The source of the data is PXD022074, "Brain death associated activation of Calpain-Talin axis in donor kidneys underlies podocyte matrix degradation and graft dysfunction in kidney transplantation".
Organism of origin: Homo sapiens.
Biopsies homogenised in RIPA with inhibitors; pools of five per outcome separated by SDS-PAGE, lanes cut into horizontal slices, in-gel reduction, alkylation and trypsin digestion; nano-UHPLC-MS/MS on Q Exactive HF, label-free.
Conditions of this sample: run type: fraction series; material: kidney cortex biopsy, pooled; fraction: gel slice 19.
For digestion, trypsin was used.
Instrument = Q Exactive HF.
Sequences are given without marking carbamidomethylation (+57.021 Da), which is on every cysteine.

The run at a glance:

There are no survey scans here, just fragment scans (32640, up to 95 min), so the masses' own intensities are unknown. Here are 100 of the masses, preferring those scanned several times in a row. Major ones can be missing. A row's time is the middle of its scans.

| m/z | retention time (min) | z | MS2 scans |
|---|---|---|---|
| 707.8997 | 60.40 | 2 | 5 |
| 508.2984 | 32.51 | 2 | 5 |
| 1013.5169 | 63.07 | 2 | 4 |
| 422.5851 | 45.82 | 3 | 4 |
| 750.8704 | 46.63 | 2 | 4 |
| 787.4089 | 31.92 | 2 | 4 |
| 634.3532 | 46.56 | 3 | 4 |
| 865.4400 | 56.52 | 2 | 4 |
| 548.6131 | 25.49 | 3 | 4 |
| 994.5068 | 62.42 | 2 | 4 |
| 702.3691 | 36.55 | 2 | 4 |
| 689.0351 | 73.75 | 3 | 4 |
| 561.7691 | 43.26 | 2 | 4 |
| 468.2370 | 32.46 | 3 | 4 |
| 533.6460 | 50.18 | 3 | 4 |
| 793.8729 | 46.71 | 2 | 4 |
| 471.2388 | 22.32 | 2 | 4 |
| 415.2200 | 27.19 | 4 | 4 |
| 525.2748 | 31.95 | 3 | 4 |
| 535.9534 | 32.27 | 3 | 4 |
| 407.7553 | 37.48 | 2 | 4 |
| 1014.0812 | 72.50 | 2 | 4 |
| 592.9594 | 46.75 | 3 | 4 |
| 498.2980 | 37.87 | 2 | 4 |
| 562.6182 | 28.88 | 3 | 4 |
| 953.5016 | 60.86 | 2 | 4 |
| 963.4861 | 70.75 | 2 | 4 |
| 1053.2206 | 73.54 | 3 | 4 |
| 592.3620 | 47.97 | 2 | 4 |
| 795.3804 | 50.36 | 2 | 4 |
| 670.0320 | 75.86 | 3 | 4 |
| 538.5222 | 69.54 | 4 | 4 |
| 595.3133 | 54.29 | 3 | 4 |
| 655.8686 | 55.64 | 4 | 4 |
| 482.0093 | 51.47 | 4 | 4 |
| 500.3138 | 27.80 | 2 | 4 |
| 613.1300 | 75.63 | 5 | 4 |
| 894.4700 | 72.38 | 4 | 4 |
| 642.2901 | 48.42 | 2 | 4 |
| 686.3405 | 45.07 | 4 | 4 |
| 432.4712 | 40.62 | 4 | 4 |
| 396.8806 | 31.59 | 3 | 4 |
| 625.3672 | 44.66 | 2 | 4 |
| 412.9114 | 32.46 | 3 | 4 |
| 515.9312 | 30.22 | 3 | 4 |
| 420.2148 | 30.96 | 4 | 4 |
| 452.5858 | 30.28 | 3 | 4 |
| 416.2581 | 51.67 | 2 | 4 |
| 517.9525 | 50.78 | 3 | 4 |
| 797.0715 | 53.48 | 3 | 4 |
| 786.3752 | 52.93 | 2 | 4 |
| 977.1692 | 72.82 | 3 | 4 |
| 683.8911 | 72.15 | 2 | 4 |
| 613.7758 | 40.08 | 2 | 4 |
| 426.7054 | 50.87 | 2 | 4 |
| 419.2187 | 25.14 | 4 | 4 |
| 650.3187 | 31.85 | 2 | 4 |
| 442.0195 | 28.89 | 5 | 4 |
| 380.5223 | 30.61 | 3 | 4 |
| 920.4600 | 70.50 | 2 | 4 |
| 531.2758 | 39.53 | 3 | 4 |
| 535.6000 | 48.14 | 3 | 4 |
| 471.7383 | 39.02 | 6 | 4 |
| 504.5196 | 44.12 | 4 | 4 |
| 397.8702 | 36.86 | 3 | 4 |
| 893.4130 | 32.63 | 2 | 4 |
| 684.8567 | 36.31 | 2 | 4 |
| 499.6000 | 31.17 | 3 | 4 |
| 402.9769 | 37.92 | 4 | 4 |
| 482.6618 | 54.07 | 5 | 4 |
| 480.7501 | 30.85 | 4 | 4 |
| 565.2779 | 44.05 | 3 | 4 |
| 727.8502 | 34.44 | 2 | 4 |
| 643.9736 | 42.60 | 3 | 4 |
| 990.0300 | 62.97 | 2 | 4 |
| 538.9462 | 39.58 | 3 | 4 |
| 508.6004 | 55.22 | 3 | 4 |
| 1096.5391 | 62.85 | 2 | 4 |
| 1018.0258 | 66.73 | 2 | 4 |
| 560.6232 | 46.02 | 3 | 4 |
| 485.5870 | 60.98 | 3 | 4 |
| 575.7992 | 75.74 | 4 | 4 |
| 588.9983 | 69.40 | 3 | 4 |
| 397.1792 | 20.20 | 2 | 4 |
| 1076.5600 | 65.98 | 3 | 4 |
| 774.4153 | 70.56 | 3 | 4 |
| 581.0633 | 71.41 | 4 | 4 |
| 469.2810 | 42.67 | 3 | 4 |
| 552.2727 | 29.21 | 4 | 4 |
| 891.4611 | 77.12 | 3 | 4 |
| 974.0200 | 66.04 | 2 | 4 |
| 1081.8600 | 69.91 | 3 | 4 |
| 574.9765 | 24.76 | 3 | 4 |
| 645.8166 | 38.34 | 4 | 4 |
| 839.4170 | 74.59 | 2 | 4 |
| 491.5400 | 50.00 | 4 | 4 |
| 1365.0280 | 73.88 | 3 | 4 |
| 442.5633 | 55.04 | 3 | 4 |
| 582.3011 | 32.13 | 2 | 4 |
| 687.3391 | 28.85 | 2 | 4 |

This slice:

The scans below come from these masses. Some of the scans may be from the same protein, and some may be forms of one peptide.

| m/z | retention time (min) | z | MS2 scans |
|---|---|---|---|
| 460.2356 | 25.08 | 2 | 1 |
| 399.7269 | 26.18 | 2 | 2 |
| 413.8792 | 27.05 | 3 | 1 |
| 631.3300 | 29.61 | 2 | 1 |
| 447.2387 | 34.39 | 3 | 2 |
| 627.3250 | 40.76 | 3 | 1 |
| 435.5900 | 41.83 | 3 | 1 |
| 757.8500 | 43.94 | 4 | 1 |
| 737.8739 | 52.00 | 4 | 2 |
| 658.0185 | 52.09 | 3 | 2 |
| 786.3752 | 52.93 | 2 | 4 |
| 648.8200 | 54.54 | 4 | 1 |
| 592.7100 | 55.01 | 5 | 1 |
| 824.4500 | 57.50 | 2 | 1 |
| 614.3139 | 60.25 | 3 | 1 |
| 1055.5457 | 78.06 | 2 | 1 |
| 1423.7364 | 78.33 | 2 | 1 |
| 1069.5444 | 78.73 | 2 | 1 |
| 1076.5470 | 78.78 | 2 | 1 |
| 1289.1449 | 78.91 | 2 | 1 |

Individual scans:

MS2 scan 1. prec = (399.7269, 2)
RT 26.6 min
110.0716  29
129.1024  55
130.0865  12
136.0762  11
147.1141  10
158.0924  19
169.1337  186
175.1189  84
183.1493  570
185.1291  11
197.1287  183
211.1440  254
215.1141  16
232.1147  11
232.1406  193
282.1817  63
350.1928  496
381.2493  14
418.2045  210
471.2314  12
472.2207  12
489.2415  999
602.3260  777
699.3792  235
Rank 1: VPLAGEGR [high, 99%]
Protein: Large ribosomal subunit protein bL9m (MRPL9, Q9BYD2)
Fragment assignments:
mz,ion
158.0924,y1-NH3+
169.1337,a2+
175.1189,y1+
183.1493,PL-CO internal
185.1291,LA internal
197.1287,b2+
211.1440,PL internal
215.1141,y2-NH3+
232.1406,y2+
282.1817,PLA internal
350.1928,y7++
381.2493,b4+
418.2045,y4+
471.2314,y5-H2O+
489.2415,y5+
602.3260,y6+
699.3792,y7+

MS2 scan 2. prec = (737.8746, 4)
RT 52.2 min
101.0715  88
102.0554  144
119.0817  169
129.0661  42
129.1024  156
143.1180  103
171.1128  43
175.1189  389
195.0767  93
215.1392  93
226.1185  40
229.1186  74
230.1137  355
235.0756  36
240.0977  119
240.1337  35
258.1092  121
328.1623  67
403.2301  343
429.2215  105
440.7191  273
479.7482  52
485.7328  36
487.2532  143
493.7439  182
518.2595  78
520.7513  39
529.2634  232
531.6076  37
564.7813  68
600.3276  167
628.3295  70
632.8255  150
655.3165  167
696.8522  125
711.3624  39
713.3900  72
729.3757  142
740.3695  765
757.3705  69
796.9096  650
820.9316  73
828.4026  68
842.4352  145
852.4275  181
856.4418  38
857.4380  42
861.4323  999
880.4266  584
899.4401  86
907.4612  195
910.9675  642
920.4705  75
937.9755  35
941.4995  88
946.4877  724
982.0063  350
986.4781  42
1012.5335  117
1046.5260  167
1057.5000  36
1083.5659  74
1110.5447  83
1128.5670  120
Rank 1: TQKEIEQEAAVELSQLRDPQHDLDR [high, 99%]
Protein: Cytochrome b-c1 complex subunit Rieske, mitochondrial (UQCRFS1, P47985)
Fragment assignments:
mz,ion
101.0715,imm. Q
102.0554,imm. E
143.1180,AV-CO internal
171.1128,AV internal
175.1189,y1+
226.1185,PQ internal
229.1186,VE internal
230.1137,b2+
240.0977,EQ-H2O internal
258.1092,EQ internal
328.1623,y5++
403.2301,y3+
429.2215,b7++
440.7191,y7++
487.2532,b4+
493.7439,b8++
518.2595,y4+
520.7513,b9-NH3++
529.2634,b9++
531.6076,y13+++
564.7813,b10++
632.8255,y10++
655.3165,y5+
696.8522,y11++
711.3624,b6-H2O+
729.3757,b6+
740.3695,y12++
796.9096,y13++
852.4275,y14-H2O++
857.4380,b7+
861.4323,y14++
880.4266,y7+
910.9675,y15++
937.9755,y16-NH3++
946.4877,y16++
982.0063,y17++
986.4781,b8+
1046.5260,y18++
1083.5659,b19++
1110.5447,y19++
1128.5670,b10+

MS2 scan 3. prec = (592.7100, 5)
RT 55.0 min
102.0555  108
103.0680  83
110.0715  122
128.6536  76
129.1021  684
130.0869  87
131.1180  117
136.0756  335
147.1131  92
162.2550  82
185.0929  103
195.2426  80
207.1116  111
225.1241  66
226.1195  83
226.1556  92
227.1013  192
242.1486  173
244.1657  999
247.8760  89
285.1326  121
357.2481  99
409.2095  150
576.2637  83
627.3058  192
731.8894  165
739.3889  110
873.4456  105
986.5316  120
Rank 1: LQFHNVKPECLEAYNKICQEVLPK with an M+2 precursor [fairly high, 90%]
Protein: Protein NipSnap homolog 2 (NIPSNAP2, O75323)
Fragment assignments:
mz,ion
102.0555,imm. E
110.0715,imm. H
129.1021,y1-H2O+
130.0869,y1-NH3+
136.0756,imm. Y
147.1131,y1+
225.1241,b2-NH3+
226.1556,y2-H2O+
227.1013,PE internal
242.1486,b2+
244.1657,y2+
285.1326,FH internal
357.2481,y3+
627.3058,b10++
731.8894,y12++
739.3889,b6+
873.4456,y7+
986.5316,y8+

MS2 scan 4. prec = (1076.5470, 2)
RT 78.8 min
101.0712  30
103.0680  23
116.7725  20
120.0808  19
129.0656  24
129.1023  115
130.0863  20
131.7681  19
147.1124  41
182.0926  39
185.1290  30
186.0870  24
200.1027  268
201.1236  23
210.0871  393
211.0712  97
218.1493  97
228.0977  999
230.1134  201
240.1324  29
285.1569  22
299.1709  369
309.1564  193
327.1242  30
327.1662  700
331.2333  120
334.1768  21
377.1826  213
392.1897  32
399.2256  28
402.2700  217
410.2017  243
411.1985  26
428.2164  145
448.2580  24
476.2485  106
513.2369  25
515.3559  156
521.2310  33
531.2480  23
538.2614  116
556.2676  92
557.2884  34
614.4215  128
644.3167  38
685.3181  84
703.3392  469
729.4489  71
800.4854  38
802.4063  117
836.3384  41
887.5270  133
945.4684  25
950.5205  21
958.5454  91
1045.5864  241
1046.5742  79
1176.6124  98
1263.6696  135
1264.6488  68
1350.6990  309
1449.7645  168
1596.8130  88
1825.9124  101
Rank 1: (+42.01)-NAVTQFVSSMSASADVLALAK [fairly high, 90%]
Protein: Cytochrome b-c1 complex subunit Rieske, mitochondrial (UQCRFS1, P47985) (or a close relative)
Fragment assignments:
mz,ion
101.0712,imm. Q
120.0808,imm. F
129.0656,a1+
129.1023,y1-H2O+
130.0863,y1-NH3+
147.1124,y1+
185.1290,LA internal
200.1027,a2+
201.1236,y2-NH3+
210.0871,b2-H2O+
211.0712,b2-NH3+
218.1493,y2+
228.0977,b2+
230.1134,TQ internal
299.1709,a3+
309.1564,b3-H2O+
327.1662,b3+
331.2333,y3+
334.1768,FVS internal
377.1826,TQF internal
399.2256,ADVL internal
402.2700,y4+
410.2017,b4-H2O+
428.2164,b4+
476.2485,VTQF internal
515.3559,y5+
538.2614,b5-H2O+
556.2676,b5+
614.4215,y6+
685.3181,b6-H2O+
703.3392,b6+
729.4489,y7+
800.4854,y8+
802.4063,b7+
887.5270,y9+
958.5454,y10+
1045.5864,y11+
1176.6124,y12+
1263.6696,y13+
1350.6990,y14+
1449.7645,y15+
1596.8130,y16+
1825.9124,y18+

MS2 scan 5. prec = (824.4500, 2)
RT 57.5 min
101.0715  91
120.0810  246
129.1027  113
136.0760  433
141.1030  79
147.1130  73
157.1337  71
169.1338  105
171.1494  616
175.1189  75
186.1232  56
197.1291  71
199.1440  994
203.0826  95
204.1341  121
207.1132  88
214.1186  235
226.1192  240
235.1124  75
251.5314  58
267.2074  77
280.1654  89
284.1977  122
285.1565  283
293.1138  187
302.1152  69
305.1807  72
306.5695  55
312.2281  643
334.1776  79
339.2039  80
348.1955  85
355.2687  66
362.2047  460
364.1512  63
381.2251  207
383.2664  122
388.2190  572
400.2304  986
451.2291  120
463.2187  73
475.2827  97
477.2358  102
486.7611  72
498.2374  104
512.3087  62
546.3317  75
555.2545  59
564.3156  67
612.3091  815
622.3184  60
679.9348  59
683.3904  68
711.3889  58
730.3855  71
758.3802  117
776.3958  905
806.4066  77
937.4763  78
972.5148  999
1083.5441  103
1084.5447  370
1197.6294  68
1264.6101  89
Rank 1: unidentified

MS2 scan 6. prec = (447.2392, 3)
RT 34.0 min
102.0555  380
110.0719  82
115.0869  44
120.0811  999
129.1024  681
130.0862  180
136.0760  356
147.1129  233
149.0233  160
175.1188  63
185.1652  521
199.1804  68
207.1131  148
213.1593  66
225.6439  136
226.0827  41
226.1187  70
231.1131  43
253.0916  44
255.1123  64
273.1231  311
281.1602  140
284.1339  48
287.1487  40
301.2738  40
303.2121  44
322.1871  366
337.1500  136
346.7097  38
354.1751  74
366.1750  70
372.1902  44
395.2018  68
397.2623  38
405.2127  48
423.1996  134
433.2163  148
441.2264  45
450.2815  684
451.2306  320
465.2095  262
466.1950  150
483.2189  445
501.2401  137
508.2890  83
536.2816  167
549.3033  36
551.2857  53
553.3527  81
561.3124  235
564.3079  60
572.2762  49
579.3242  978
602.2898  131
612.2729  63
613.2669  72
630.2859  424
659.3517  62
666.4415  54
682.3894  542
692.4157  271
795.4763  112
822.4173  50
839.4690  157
Rank 1: ENKEFLEFRK [high, 99%]
Protein: Protein NipSnap homolog 2 (NIPSNAP2, O75323)
Fragment assignments:
mz,ion
102.0555,a1+
120.0811,imm. F
129.1024,y1-H2O+
130.0862,y1-NH3+
147.1129,y1+
225.6439,y3++
226.0827,b2-H2O+
281.1602,y4-H2O++
303.2121,y2+
346.7097,y5++
354.1751,b3-H2O+
372.1902,b3+
405.2127,KEF internal
433.2163,EFR internal
441.2264,parent-H2O+++
450.2815,y3+
483.2189,b4-H2O+
501.2401,b4+
561.3124,y4-H2O+
579.3242,y4+
630.2859,b5-H2O+
692.4157,y5+
839.4690,y6+

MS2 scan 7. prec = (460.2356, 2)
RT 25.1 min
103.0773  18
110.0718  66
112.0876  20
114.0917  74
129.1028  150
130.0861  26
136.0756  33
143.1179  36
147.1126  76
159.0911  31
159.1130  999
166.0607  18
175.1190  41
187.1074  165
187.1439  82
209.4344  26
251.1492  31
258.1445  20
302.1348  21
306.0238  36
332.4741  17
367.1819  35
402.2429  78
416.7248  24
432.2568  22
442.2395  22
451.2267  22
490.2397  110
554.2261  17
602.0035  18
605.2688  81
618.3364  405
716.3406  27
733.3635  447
Rank 1: SVDWREK [high, 99%]
Protein: Cathepsin S (CTSS, P25774) (or a close relative)
Fragment assignments:
mz,ion
112.0876,imm. R-NH3
129.1028,y1-H2O+
130.0861,y1-NH3+
147.1126,y1+
159.0911,imm. W
159.1130,a2+
187.1074,b2+
258.1445,y2-H2O+
302.1348,b3+
367.1819,y5++
432.2568,y3+
451.2267,parent-H2O++
618.3364,y4+
716.3406,y5-NH3+
733.3635,y5+

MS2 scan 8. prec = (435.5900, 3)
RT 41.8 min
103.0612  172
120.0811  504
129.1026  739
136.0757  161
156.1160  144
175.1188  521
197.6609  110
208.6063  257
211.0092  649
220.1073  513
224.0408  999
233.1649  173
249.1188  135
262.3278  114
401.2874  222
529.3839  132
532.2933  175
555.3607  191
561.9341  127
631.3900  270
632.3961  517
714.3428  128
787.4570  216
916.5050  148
Rank 1: KLFEEEKLLR [high, 99%]
Protein: Large ribosomal subunit protein bL9m (MRPL9, Q9BYD2)
Fragment assignments:
mz,ion
120.0811,imm. F
175.1188,y1+
401.2874,y3+
529.3839,y4+
532.2933,y8++
787.4570,y6+
916.5050,y7+

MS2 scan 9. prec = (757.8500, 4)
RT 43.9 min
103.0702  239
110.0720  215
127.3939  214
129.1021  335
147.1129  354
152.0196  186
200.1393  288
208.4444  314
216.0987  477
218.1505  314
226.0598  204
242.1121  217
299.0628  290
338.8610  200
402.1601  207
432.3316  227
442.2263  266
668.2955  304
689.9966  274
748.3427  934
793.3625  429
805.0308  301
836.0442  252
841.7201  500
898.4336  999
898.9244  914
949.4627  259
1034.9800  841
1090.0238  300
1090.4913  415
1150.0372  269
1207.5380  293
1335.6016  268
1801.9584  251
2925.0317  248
Rank 1: ASTNIQDTEGN(+0.98)TPLHLACDEERVEEAK [medium, 70%]; or something unlisted [very low, 30%]
Protein: 26S proteasome non-ATPase regulatory subunit 10 (PSMD10, O75832), if the peptide is right
Fragment assignments:
mz,ion
110.0720,imm. H
129.1021,y1-H2O+
147.1129,y1+
200.1393,y2-H2O+
218.1505,y2+
242.1121,b3-H2O+
668.2955,y11++
793.3625,y13++
898.4336,y15++
1034.9800,y18++
1090.4913,y19-H2O++
1150.0372,y20++
1207.5380,y21++
1335.6016,y11+

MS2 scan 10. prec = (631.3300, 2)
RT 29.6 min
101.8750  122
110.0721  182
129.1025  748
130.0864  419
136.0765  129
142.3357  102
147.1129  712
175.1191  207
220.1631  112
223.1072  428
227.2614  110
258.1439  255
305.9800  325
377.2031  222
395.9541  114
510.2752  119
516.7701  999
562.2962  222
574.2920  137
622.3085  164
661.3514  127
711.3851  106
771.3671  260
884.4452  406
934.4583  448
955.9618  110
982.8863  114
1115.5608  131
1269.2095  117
Rank 1: no confident match

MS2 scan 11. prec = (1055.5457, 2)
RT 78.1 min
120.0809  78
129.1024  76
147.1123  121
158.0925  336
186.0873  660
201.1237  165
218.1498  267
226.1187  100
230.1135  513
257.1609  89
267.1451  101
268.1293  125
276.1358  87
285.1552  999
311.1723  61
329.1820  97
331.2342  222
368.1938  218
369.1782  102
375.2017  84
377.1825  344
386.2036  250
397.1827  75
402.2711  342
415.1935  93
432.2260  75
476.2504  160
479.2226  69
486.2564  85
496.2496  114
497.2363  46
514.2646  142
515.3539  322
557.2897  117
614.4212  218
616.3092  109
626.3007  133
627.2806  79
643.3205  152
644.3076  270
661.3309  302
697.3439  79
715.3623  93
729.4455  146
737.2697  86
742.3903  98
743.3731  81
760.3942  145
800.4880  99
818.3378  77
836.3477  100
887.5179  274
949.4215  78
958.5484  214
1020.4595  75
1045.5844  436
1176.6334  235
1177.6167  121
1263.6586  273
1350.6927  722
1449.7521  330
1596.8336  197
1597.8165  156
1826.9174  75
Compared with scan 4, the neutral mass is about 42.00 Da lighter. Recurring here: scan 4's y9+, y10+, y11+, y12+, y13+, y14+, y15+ and y16+. Shifted by that mass: that scan's b3+ to 285.1552, b4+ to 386.2036, b5+ to 514.2646, b6+ to 661.3309, b7+ to 760.3942.
Rank 1: NAVTQFVSSMSASADVLALAK [high, 99%]
Protein: Cytochrome b-c1 complex subunit Rieske, mitochondrial (UQCRFS1, P47985) (or a close relative)
Fragment assignments:
mz,ion
120.0809,imm. F
129.1024,y1-H2O+
147.1123,y1+
158.0925,a2+
186.0873,b2+
201.1237,y2-NH3+
218.1498,y2+
230.1135,TQ internal
257.1609,a3+
267.1451,b3-H2O+
268.1293,b3-NH3+
276.1358,QF internal
285.1552,b3+
311.1723,VTQ-H2O internal
329.1820,VTQ internal
331.2342,y3+
368.1938,b4-H2O+
369.1782,b4-NH3+
375.2017,QFV internal
377.1825,TQF internal
386.2036,b4+
402.2711,y4+
476.2504,VTQF internal
496.2496,b5-H2O+
497.2363,b5-NH3+
514.2646,b5+
515.3539,y5+
614.4212,y6+
643.3205,b6-H2O+
644.3076,b6-NH3+
661.3309,b6+
729.4455,y7+
742.3903,b7-H2O+
743.3731,b7-NH3+
760.3942,b7+
800.4880,y8+
887.5179,y9+
958.5484,y10+
1045.5844,y11+
1176.6334,y12+
1263.6586,y13+
1350.6927,y14+
1449.7521,y15+
1596.8336,y16+

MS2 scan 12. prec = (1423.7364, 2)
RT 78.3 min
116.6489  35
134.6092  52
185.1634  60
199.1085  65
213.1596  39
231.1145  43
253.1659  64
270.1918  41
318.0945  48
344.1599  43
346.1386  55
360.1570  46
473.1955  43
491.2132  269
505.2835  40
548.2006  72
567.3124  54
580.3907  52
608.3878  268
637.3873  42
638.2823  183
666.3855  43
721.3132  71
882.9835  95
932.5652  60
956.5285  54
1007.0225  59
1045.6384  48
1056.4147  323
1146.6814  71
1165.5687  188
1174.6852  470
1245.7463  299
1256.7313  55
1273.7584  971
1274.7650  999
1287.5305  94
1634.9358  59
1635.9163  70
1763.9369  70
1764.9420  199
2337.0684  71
Rank 1: IRLGPAPLNLEVPTYEFTSDDMVIVG [fairly high, 90%]
Protein: Cytochrome b-c1 complex subunit Rieske, mitochondrial (UQCRFS1, P47985)
Fragment assignments:
mz,ion
253.1659,b2-NH3+
270.1918,b2+
318.0945,SDD internal
491.2132,PTYE internal
567.3124,PLNLE internal
580.3907,a6+
608.3878,b6+
638.2823,PTYEF internal
932.5652,b9+
1045.6384,b10+
1174.6852,b11+
1256.7313,b12-NH3+
1273.7584,b12+
1274.7650,b12+ isotope
1634.9358,b15+
1763.9369,b16+

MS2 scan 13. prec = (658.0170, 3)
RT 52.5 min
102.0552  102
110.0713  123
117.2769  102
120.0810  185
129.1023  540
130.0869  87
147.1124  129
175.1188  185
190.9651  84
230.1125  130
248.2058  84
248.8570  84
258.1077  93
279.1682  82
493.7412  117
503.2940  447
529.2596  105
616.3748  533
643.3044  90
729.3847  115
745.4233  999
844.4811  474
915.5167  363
Relative to scan 2, this peptide measures about 976.44 Da lighter. Shared peaks include scan 2's b2+, b6+, b8++, b9++ and y1+.
Rank 1: TQKEIEQEAAVELSQLR [high, 99%]
Protein: Cytochrome b-c1 complex subunit Rieske, mitochondrial (UQCRFS1, P47985)
Fragment assignments:
mz,ion
102.0552,imm. E
175.1188,y1+
230.1125,b2+
258.1077,EQ internal
493.7412,b8++
503.2940,y4+
529.2596,b9++
616.3748,y5+
729.3847,b6+
745.4233,y6+
844.4811,y7+
915.5167,y8+

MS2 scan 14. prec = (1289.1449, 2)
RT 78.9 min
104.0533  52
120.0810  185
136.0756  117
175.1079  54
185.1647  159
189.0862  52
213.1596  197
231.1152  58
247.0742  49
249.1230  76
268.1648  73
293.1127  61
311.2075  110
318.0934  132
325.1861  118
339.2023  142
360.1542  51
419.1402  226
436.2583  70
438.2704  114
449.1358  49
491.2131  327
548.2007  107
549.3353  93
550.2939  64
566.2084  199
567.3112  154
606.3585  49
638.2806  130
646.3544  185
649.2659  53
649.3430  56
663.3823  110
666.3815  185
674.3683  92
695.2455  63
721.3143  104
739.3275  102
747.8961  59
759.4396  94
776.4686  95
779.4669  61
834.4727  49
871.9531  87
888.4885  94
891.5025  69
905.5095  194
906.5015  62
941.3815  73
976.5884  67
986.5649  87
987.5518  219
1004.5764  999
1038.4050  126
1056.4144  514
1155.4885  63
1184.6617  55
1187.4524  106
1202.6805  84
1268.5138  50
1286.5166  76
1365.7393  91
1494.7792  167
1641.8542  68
Against scan 12, this peptide measures about 269.18 Da lighter. Moved by the same mass: scan 12's b6+ to 339.2023 (b4+ here), b9+ to 663.3823 (b7+ here), b10+ to 776.4686 (b8+ here), b11+ to 905.5095 (b9+ here), b12+ to 1004.5764 (b10+ here).
Rank 1: LGPAPLNLEVPTYEFTSDDMVIVG [high, 99%]
Protein: Cytochrome b-c1 complex subunit Rieske, mitochondrial (UQCRFS1, P47985)
Fragment assignments:
mz,ion
104.0533,imm. M
120.0810,imm. F
136.0756,imm. Y
175.1079,y2+
185.1647,VI-CO internal
189.0862,TS internal
213.1596,VI internal
231.1152,MV internal
247.0742,DM internal
249.1230,FT internal
268.1648,b3+
293.1127,YE internal
311.2075,a4+
318.0934,SDD internal
325.1861,PLN internal
339.2023,b4+
419.1402,TSDD internal
436.2583,b5+
438.2704,PLNL internal
449.1358,SDDM internal
491.2131,PTYE internal
549.3353,b6+
567.3112,PLNLE internal
606.3585,PAPLNL internal
638.2806,PTYEF internal
646.3544,b7-NH3+
663.3823,b7+
666.3815,PLNLEV internal
739.3275,PTYEFT internal
759.4396,b8-NH3+
776.4686,b8+
888.4885,b9-NH3+
905.5095,b9+
976.5884,a10+
986.5649,b10-H2O+
987.5518,b10-NH3+
1004.5764,b10+
1184.6617,b12-H2O+
1202.6805,b12+
1365.7393,b13+
1494.7792,b14+
1641.8542,b15+

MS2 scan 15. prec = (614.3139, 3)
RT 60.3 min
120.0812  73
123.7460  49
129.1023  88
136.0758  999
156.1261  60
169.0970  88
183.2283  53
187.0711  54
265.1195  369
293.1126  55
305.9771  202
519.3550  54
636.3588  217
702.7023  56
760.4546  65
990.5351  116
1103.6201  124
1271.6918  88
Rank 1: YEGGYPALTEVMNKLR [fairly high, 90%]
Protein: Protein NipSnap homolog 2 (NIPSNAP2, O75323)
Fragment assignments:
mz,ion
136.0758,imm. Y
169.0970,PA internal
187.0711,EG internal
265.1195,a2+
293.1126,b2+
636.3588,y11++
760.4546,y6+
990.5351,y8+
1103.6201,y9+

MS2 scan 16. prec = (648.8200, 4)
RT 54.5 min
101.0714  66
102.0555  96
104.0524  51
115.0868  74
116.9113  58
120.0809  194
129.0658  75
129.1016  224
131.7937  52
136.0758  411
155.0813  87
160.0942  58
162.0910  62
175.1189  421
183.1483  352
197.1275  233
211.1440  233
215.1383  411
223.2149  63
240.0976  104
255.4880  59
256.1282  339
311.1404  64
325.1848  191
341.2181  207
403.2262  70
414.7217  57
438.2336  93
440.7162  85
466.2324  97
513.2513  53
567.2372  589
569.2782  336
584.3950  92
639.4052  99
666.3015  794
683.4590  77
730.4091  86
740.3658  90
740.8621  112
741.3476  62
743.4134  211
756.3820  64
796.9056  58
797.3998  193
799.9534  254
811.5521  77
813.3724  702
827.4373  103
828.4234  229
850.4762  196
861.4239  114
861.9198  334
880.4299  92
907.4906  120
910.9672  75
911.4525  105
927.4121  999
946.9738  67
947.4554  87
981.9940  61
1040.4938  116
Against scan 2, this peptide measures about 356.22 Da lighter. Shared peaks include scan 2's y1+, y3+, y7+ and y7++.
Rank 1: EIEQEAAVELSQ(+0.98)LRDPQHDLDR [medium, 65%]; or EIEQEAAVELSQLRDPQHDLDR with an M+1 precursor [very low, 10%]; or something unlisted [very low, 25%]
A deamidated peptide is hard to tell from a heavier isotope of the unmodified one.
Protein: Cytochrome b-c1 complex subunit Rieske, mitochondrial (UQCRFS1, P47985), if the peptide is right
Fragment assignments, assuming the first:
mz,ion
101.0714,imm. Q
102.0555,a1+
175.1189,y1+
215.1383,a2+
403.2262,y3+
440.7162,y7++
740.8621,y12++
797.3998,y13++
861.9198,y14++
880.4299,y7+
911.4525,y15++
946.9738,y16++

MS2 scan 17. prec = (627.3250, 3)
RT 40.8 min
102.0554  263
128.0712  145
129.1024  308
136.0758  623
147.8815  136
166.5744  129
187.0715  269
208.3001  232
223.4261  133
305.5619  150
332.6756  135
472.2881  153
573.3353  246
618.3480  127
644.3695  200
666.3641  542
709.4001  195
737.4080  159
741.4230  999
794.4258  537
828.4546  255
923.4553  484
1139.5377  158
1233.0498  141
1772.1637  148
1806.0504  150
Rank 1: (+26.02)-RGLGAGAGAGEESPATSLPR [very low, 25%]; or something unlisted [medium, 75%]
Protein: Membrane-associated progesterone receptor component 2 (PGRMC2, O15173), if the peptide is right
Fragment assignments:
mz,ion
102.0554,imm. E
187.0715,GE internal
472.2881,y4+
573.3353,y5+
644.3695,y6+
666.3641,b8+
737.4080,b9+
741.4230,y7+
794.4258,b10+
828.4546,y8+
923.4553,b11+
1139.5377,b13+

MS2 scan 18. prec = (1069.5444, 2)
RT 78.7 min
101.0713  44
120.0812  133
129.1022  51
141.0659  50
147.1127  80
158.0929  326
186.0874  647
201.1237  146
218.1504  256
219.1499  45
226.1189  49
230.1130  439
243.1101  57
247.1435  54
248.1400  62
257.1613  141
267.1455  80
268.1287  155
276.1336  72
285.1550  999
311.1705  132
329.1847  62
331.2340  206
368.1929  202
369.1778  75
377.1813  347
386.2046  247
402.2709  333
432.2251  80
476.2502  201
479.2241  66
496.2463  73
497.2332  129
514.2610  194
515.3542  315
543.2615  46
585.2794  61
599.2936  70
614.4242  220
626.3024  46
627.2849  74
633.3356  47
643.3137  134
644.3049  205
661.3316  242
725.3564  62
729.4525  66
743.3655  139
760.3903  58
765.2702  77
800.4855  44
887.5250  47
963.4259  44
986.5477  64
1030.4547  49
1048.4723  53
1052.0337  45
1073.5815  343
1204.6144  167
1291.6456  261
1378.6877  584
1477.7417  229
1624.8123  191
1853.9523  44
Rank 1: NAVTQFVSSMSAS(+27.99)ADVLALAK [low, 45%]; or NAVTQFVSSMS(+27.99)ASADVLALAK [very low, 30%]; or something unlisted [very low, 25%]
The fragments leave the site open.
Protein: Cytochrome b-c1 complex subunit Rieske, mitochondrial (UQCRFS1, P47985) (or a close relative), if the peptide is right
Fragment assignments, assuming the first:
mz,ion
101.0713,imm. Q
120.0812,imm. F
129.1022,y1-H2O+
147.1127,y1+
158.0929,a2+
186.0874,b2+
201.1237,y2-NH3+
218.1504,y2+
219.1499,FV-CO internal
230.1130,TQ internal
247.1435,FV internal
248.1400,QF-CO internal
257.1613,a3+
267.1455,b3-H2O+
268.1287,b3-NH3+
276.1336,QF internal
285.1550,b3+
331.2340,y3+
368.1929,b4-H2O+
369.1778,b4-NH3+
377.1813,TQF internal
386.2046,b4+
402.2709,y4+
476.2502,VTQF internal
496.2463,b5-H2O+
497.2332,b5-NH3+
514.2610,b5+
515.3542,y5+
614.4242,y6+
633.3356,a6+
643.3137,b6-H2O+
644.3049,b6-NH3+
661.3316,b6+
729.4525,y7+
743.3655,b7-NH3+
760.3903,b7+
800.4855,y8+
986.5477,y10+
1048.4723,b10-NH3+
1073.5815,y11+
1204.6144,y12+
1291.6456,y13+
1378.6877,y14+
1477.7417,y15+
1624.8123,y16+
1853.9523,y18+

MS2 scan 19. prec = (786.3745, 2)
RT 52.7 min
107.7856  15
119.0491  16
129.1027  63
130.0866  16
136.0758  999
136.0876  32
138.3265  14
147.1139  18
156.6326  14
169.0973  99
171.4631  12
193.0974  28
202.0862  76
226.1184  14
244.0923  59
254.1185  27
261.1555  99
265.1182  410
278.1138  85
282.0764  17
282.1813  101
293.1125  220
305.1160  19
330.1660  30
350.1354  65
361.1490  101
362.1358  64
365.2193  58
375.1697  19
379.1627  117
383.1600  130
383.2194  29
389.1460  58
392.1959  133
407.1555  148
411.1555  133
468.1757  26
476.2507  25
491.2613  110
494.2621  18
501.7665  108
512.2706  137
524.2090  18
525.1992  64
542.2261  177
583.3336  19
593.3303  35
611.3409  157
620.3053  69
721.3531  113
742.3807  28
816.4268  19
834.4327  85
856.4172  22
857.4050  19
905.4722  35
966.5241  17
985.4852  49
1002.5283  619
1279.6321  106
Relative to scan 15, this peptide measures about 269.19 Da lighter. The peaks in common include scan 15's b2+. Moved by the same mass, divided by the ion's charge: that scan's y6+ to 491.2613 (y4+ here), y8+ to 721.3531 (y6+ here), y9+ to 834.4327 (y7+ here), y11++ to 501.7665 (y9++ here).
Rank 1: YEGGYPALTEVMNK [high, 99%]
Protein: Protein NipSnap homolog 2 (NIPSNAP2, O75323)
Fragment assignments:
mz,ion
129.1027,y1-H2O+
130.0866,y1-NH3+
136.0758,imm. Y
147.1139,y1+
169.0973,PA internal
244.0923,EGG internal
261.1555,y2+
265.1182,a2+
278.1138,GGY internal
282.1813,PAL internal
293.1125,b2+
330.1660,TEV internal
350.1354,b3+
375.1697,y3-NH3+
379.1627,a4+
389.1460,b4-H2O+
392.1959,y3+
407.1555,b4+
491.2613,y4+
501.7665,y9++
512.2706,PALTE internal
611.3409,PALTEV internal
620.3053,y5+
721.3531,y6+
816.4268,y7-H2O+
834.4327,y7+
905.4722,y8+
1002.5283,y9+
1279.6321,y12+

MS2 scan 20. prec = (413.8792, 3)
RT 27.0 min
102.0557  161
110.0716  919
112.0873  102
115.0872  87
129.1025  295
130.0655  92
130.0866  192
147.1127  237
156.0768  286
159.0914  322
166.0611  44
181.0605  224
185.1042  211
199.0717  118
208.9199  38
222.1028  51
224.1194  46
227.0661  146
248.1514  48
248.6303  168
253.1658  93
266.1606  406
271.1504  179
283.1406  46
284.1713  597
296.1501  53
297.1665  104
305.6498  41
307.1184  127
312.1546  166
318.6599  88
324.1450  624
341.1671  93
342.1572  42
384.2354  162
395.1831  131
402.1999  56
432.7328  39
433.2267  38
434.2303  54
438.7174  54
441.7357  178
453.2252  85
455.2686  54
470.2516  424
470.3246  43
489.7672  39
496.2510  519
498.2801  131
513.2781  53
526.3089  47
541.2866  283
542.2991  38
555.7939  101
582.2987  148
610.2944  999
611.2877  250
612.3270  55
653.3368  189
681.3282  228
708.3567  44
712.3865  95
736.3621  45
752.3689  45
Rank 1: EDIRNAAWHK [high, 99%]
Protein: Protein NipSnap homolog 2 (NIPSNAP2, O75323)
Fragment assignments:
mz,ion
102.0557,a1+
110.0716,imm. H
112.0873,imm. R-NH3
129.1025,y1-H2O+
130.0866,y1-NH3+
147.1127,y1+
159.0914,imm. W
227.0661,b2-H2O+
248.6303,b4-H2O++
266.1606,y2-H2O+
271.1504,y4++
284.1713,y2+
296.1501,WH-CO internal
305.6498,b5-H2O++
324.1450,WH internal
341.1671,b6-H2O++
384.2354,IRN internal
395.1831,AWH internal
433.2267,y7-NH3++
441.7357,y7++
453.2252,y3-NH3+
455.2686,IRNA internal
470.2516,y3+
489.7672,y8-NH3++
496.2510,b4-H2O+
498.2801,y8++
541.2866,y4+
555.7939,y9++
610.2944,b5-H2O+
612.3270,y5+
681.3282,b6-H2O+
752.3689,b7-H2O+

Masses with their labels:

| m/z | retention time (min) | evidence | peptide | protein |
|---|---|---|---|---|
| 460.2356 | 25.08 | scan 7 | SVDWREK | CTSS (or a close relative) |
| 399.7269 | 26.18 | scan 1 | VPLAGEGR | MRPL9 |
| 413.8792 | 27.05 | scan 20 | EDIRNAAWHK | NIPSNAP2 |
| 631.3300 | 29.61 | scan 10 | unknown | - |
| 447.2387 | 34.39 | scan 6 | ENKEFLEFRK | NIPSNAP2 |
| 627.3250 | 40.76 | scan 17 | (+26.02)-RGLGAGAGAGEESPATSLPR (only a guess) | PGRMC2, if the peptide is right |
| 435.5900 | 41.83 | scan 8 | KLFEEEKLLR | MRPL9 |
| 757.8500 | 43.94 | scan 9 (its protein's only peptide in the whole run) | ASTNIQDTEGN(+0.98)TPLHLACDEERVEEAK (uncertain) | PSMD10, if the peptide is right (rests on one peptide) |
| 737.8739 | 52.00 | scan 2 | TQKEIEQEAAVELSQLRDPQHDLDR | UQCRFS1 |
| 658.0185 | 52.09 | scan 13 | TQKEIEQEAAVELSQLR | UQCRFS1 |
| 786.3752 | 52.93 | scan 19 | YEGGYPALTEVMNK | NIPSNAP2 |
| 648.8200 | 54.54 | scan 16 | EIEQEAAVELSQ(+0.98)LRDPQHDLDR (uncertain) | UQCRFS1, if the peptide is right |
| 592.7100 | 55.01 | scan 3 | LQFHNVKPECLEAYNKICQEVLPK with an M+2 precursor | NIPSNAP2 |
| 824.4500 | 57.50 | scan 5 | unknown | - |
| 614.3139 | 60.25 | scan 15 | YEGGYPALTEVMNKLR | NIPSNAP2 |
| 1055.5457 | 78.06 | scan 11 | NAVTQFVSSMSASADVLALAK | UQCRFS1 (or a close relative) |
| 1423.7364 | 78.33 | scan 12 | IRLGPAPLNLEVPTYEFTSDDMVIVG | UQCRFS1 |
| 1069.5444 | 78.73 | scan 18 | NAVTQFVSSMSAS(+27.99)ADVLALAK (only a guess) | UQCRFS1 (or a close relative), if the peptide is right |
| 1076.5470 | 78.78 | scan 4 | (+42.01)-NAVTQFVSSMSASADVLALAK | UQCRFS1 (or a close relative) |
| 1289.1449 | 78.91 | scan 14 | LGPAPLNLEVPTYEFTSDDMVIVG | UQCRFS1 |

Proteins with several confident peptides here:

- Scans 1 and 8: 2 peptides of Large ribosomal subunit protein bL9m (MRPL9, Q9BYD2). These scans cover residues 62-69 and 138-147 of its 267 residues.
- Scans 2, 4, 11, 12, 13 and 14: 5 peptides of Cytochrome b-c1 complex subunit Rieske, mitochondrial (UQCRFS1, P47985). These scans cover residues 131-151, 180-204 and 249-274 of its 274 residues. 1 of the peptides could also come from a close relative. Scans 16 and 18 may belong here too.
- Scans 3, 6, 15, 19 and 20: 5 peptides of Protein NipSnap homolog 2 (NIPSNAP2, O75323). These scans cover residues 76-99, 130-155 and 246-255 of its 286 residues.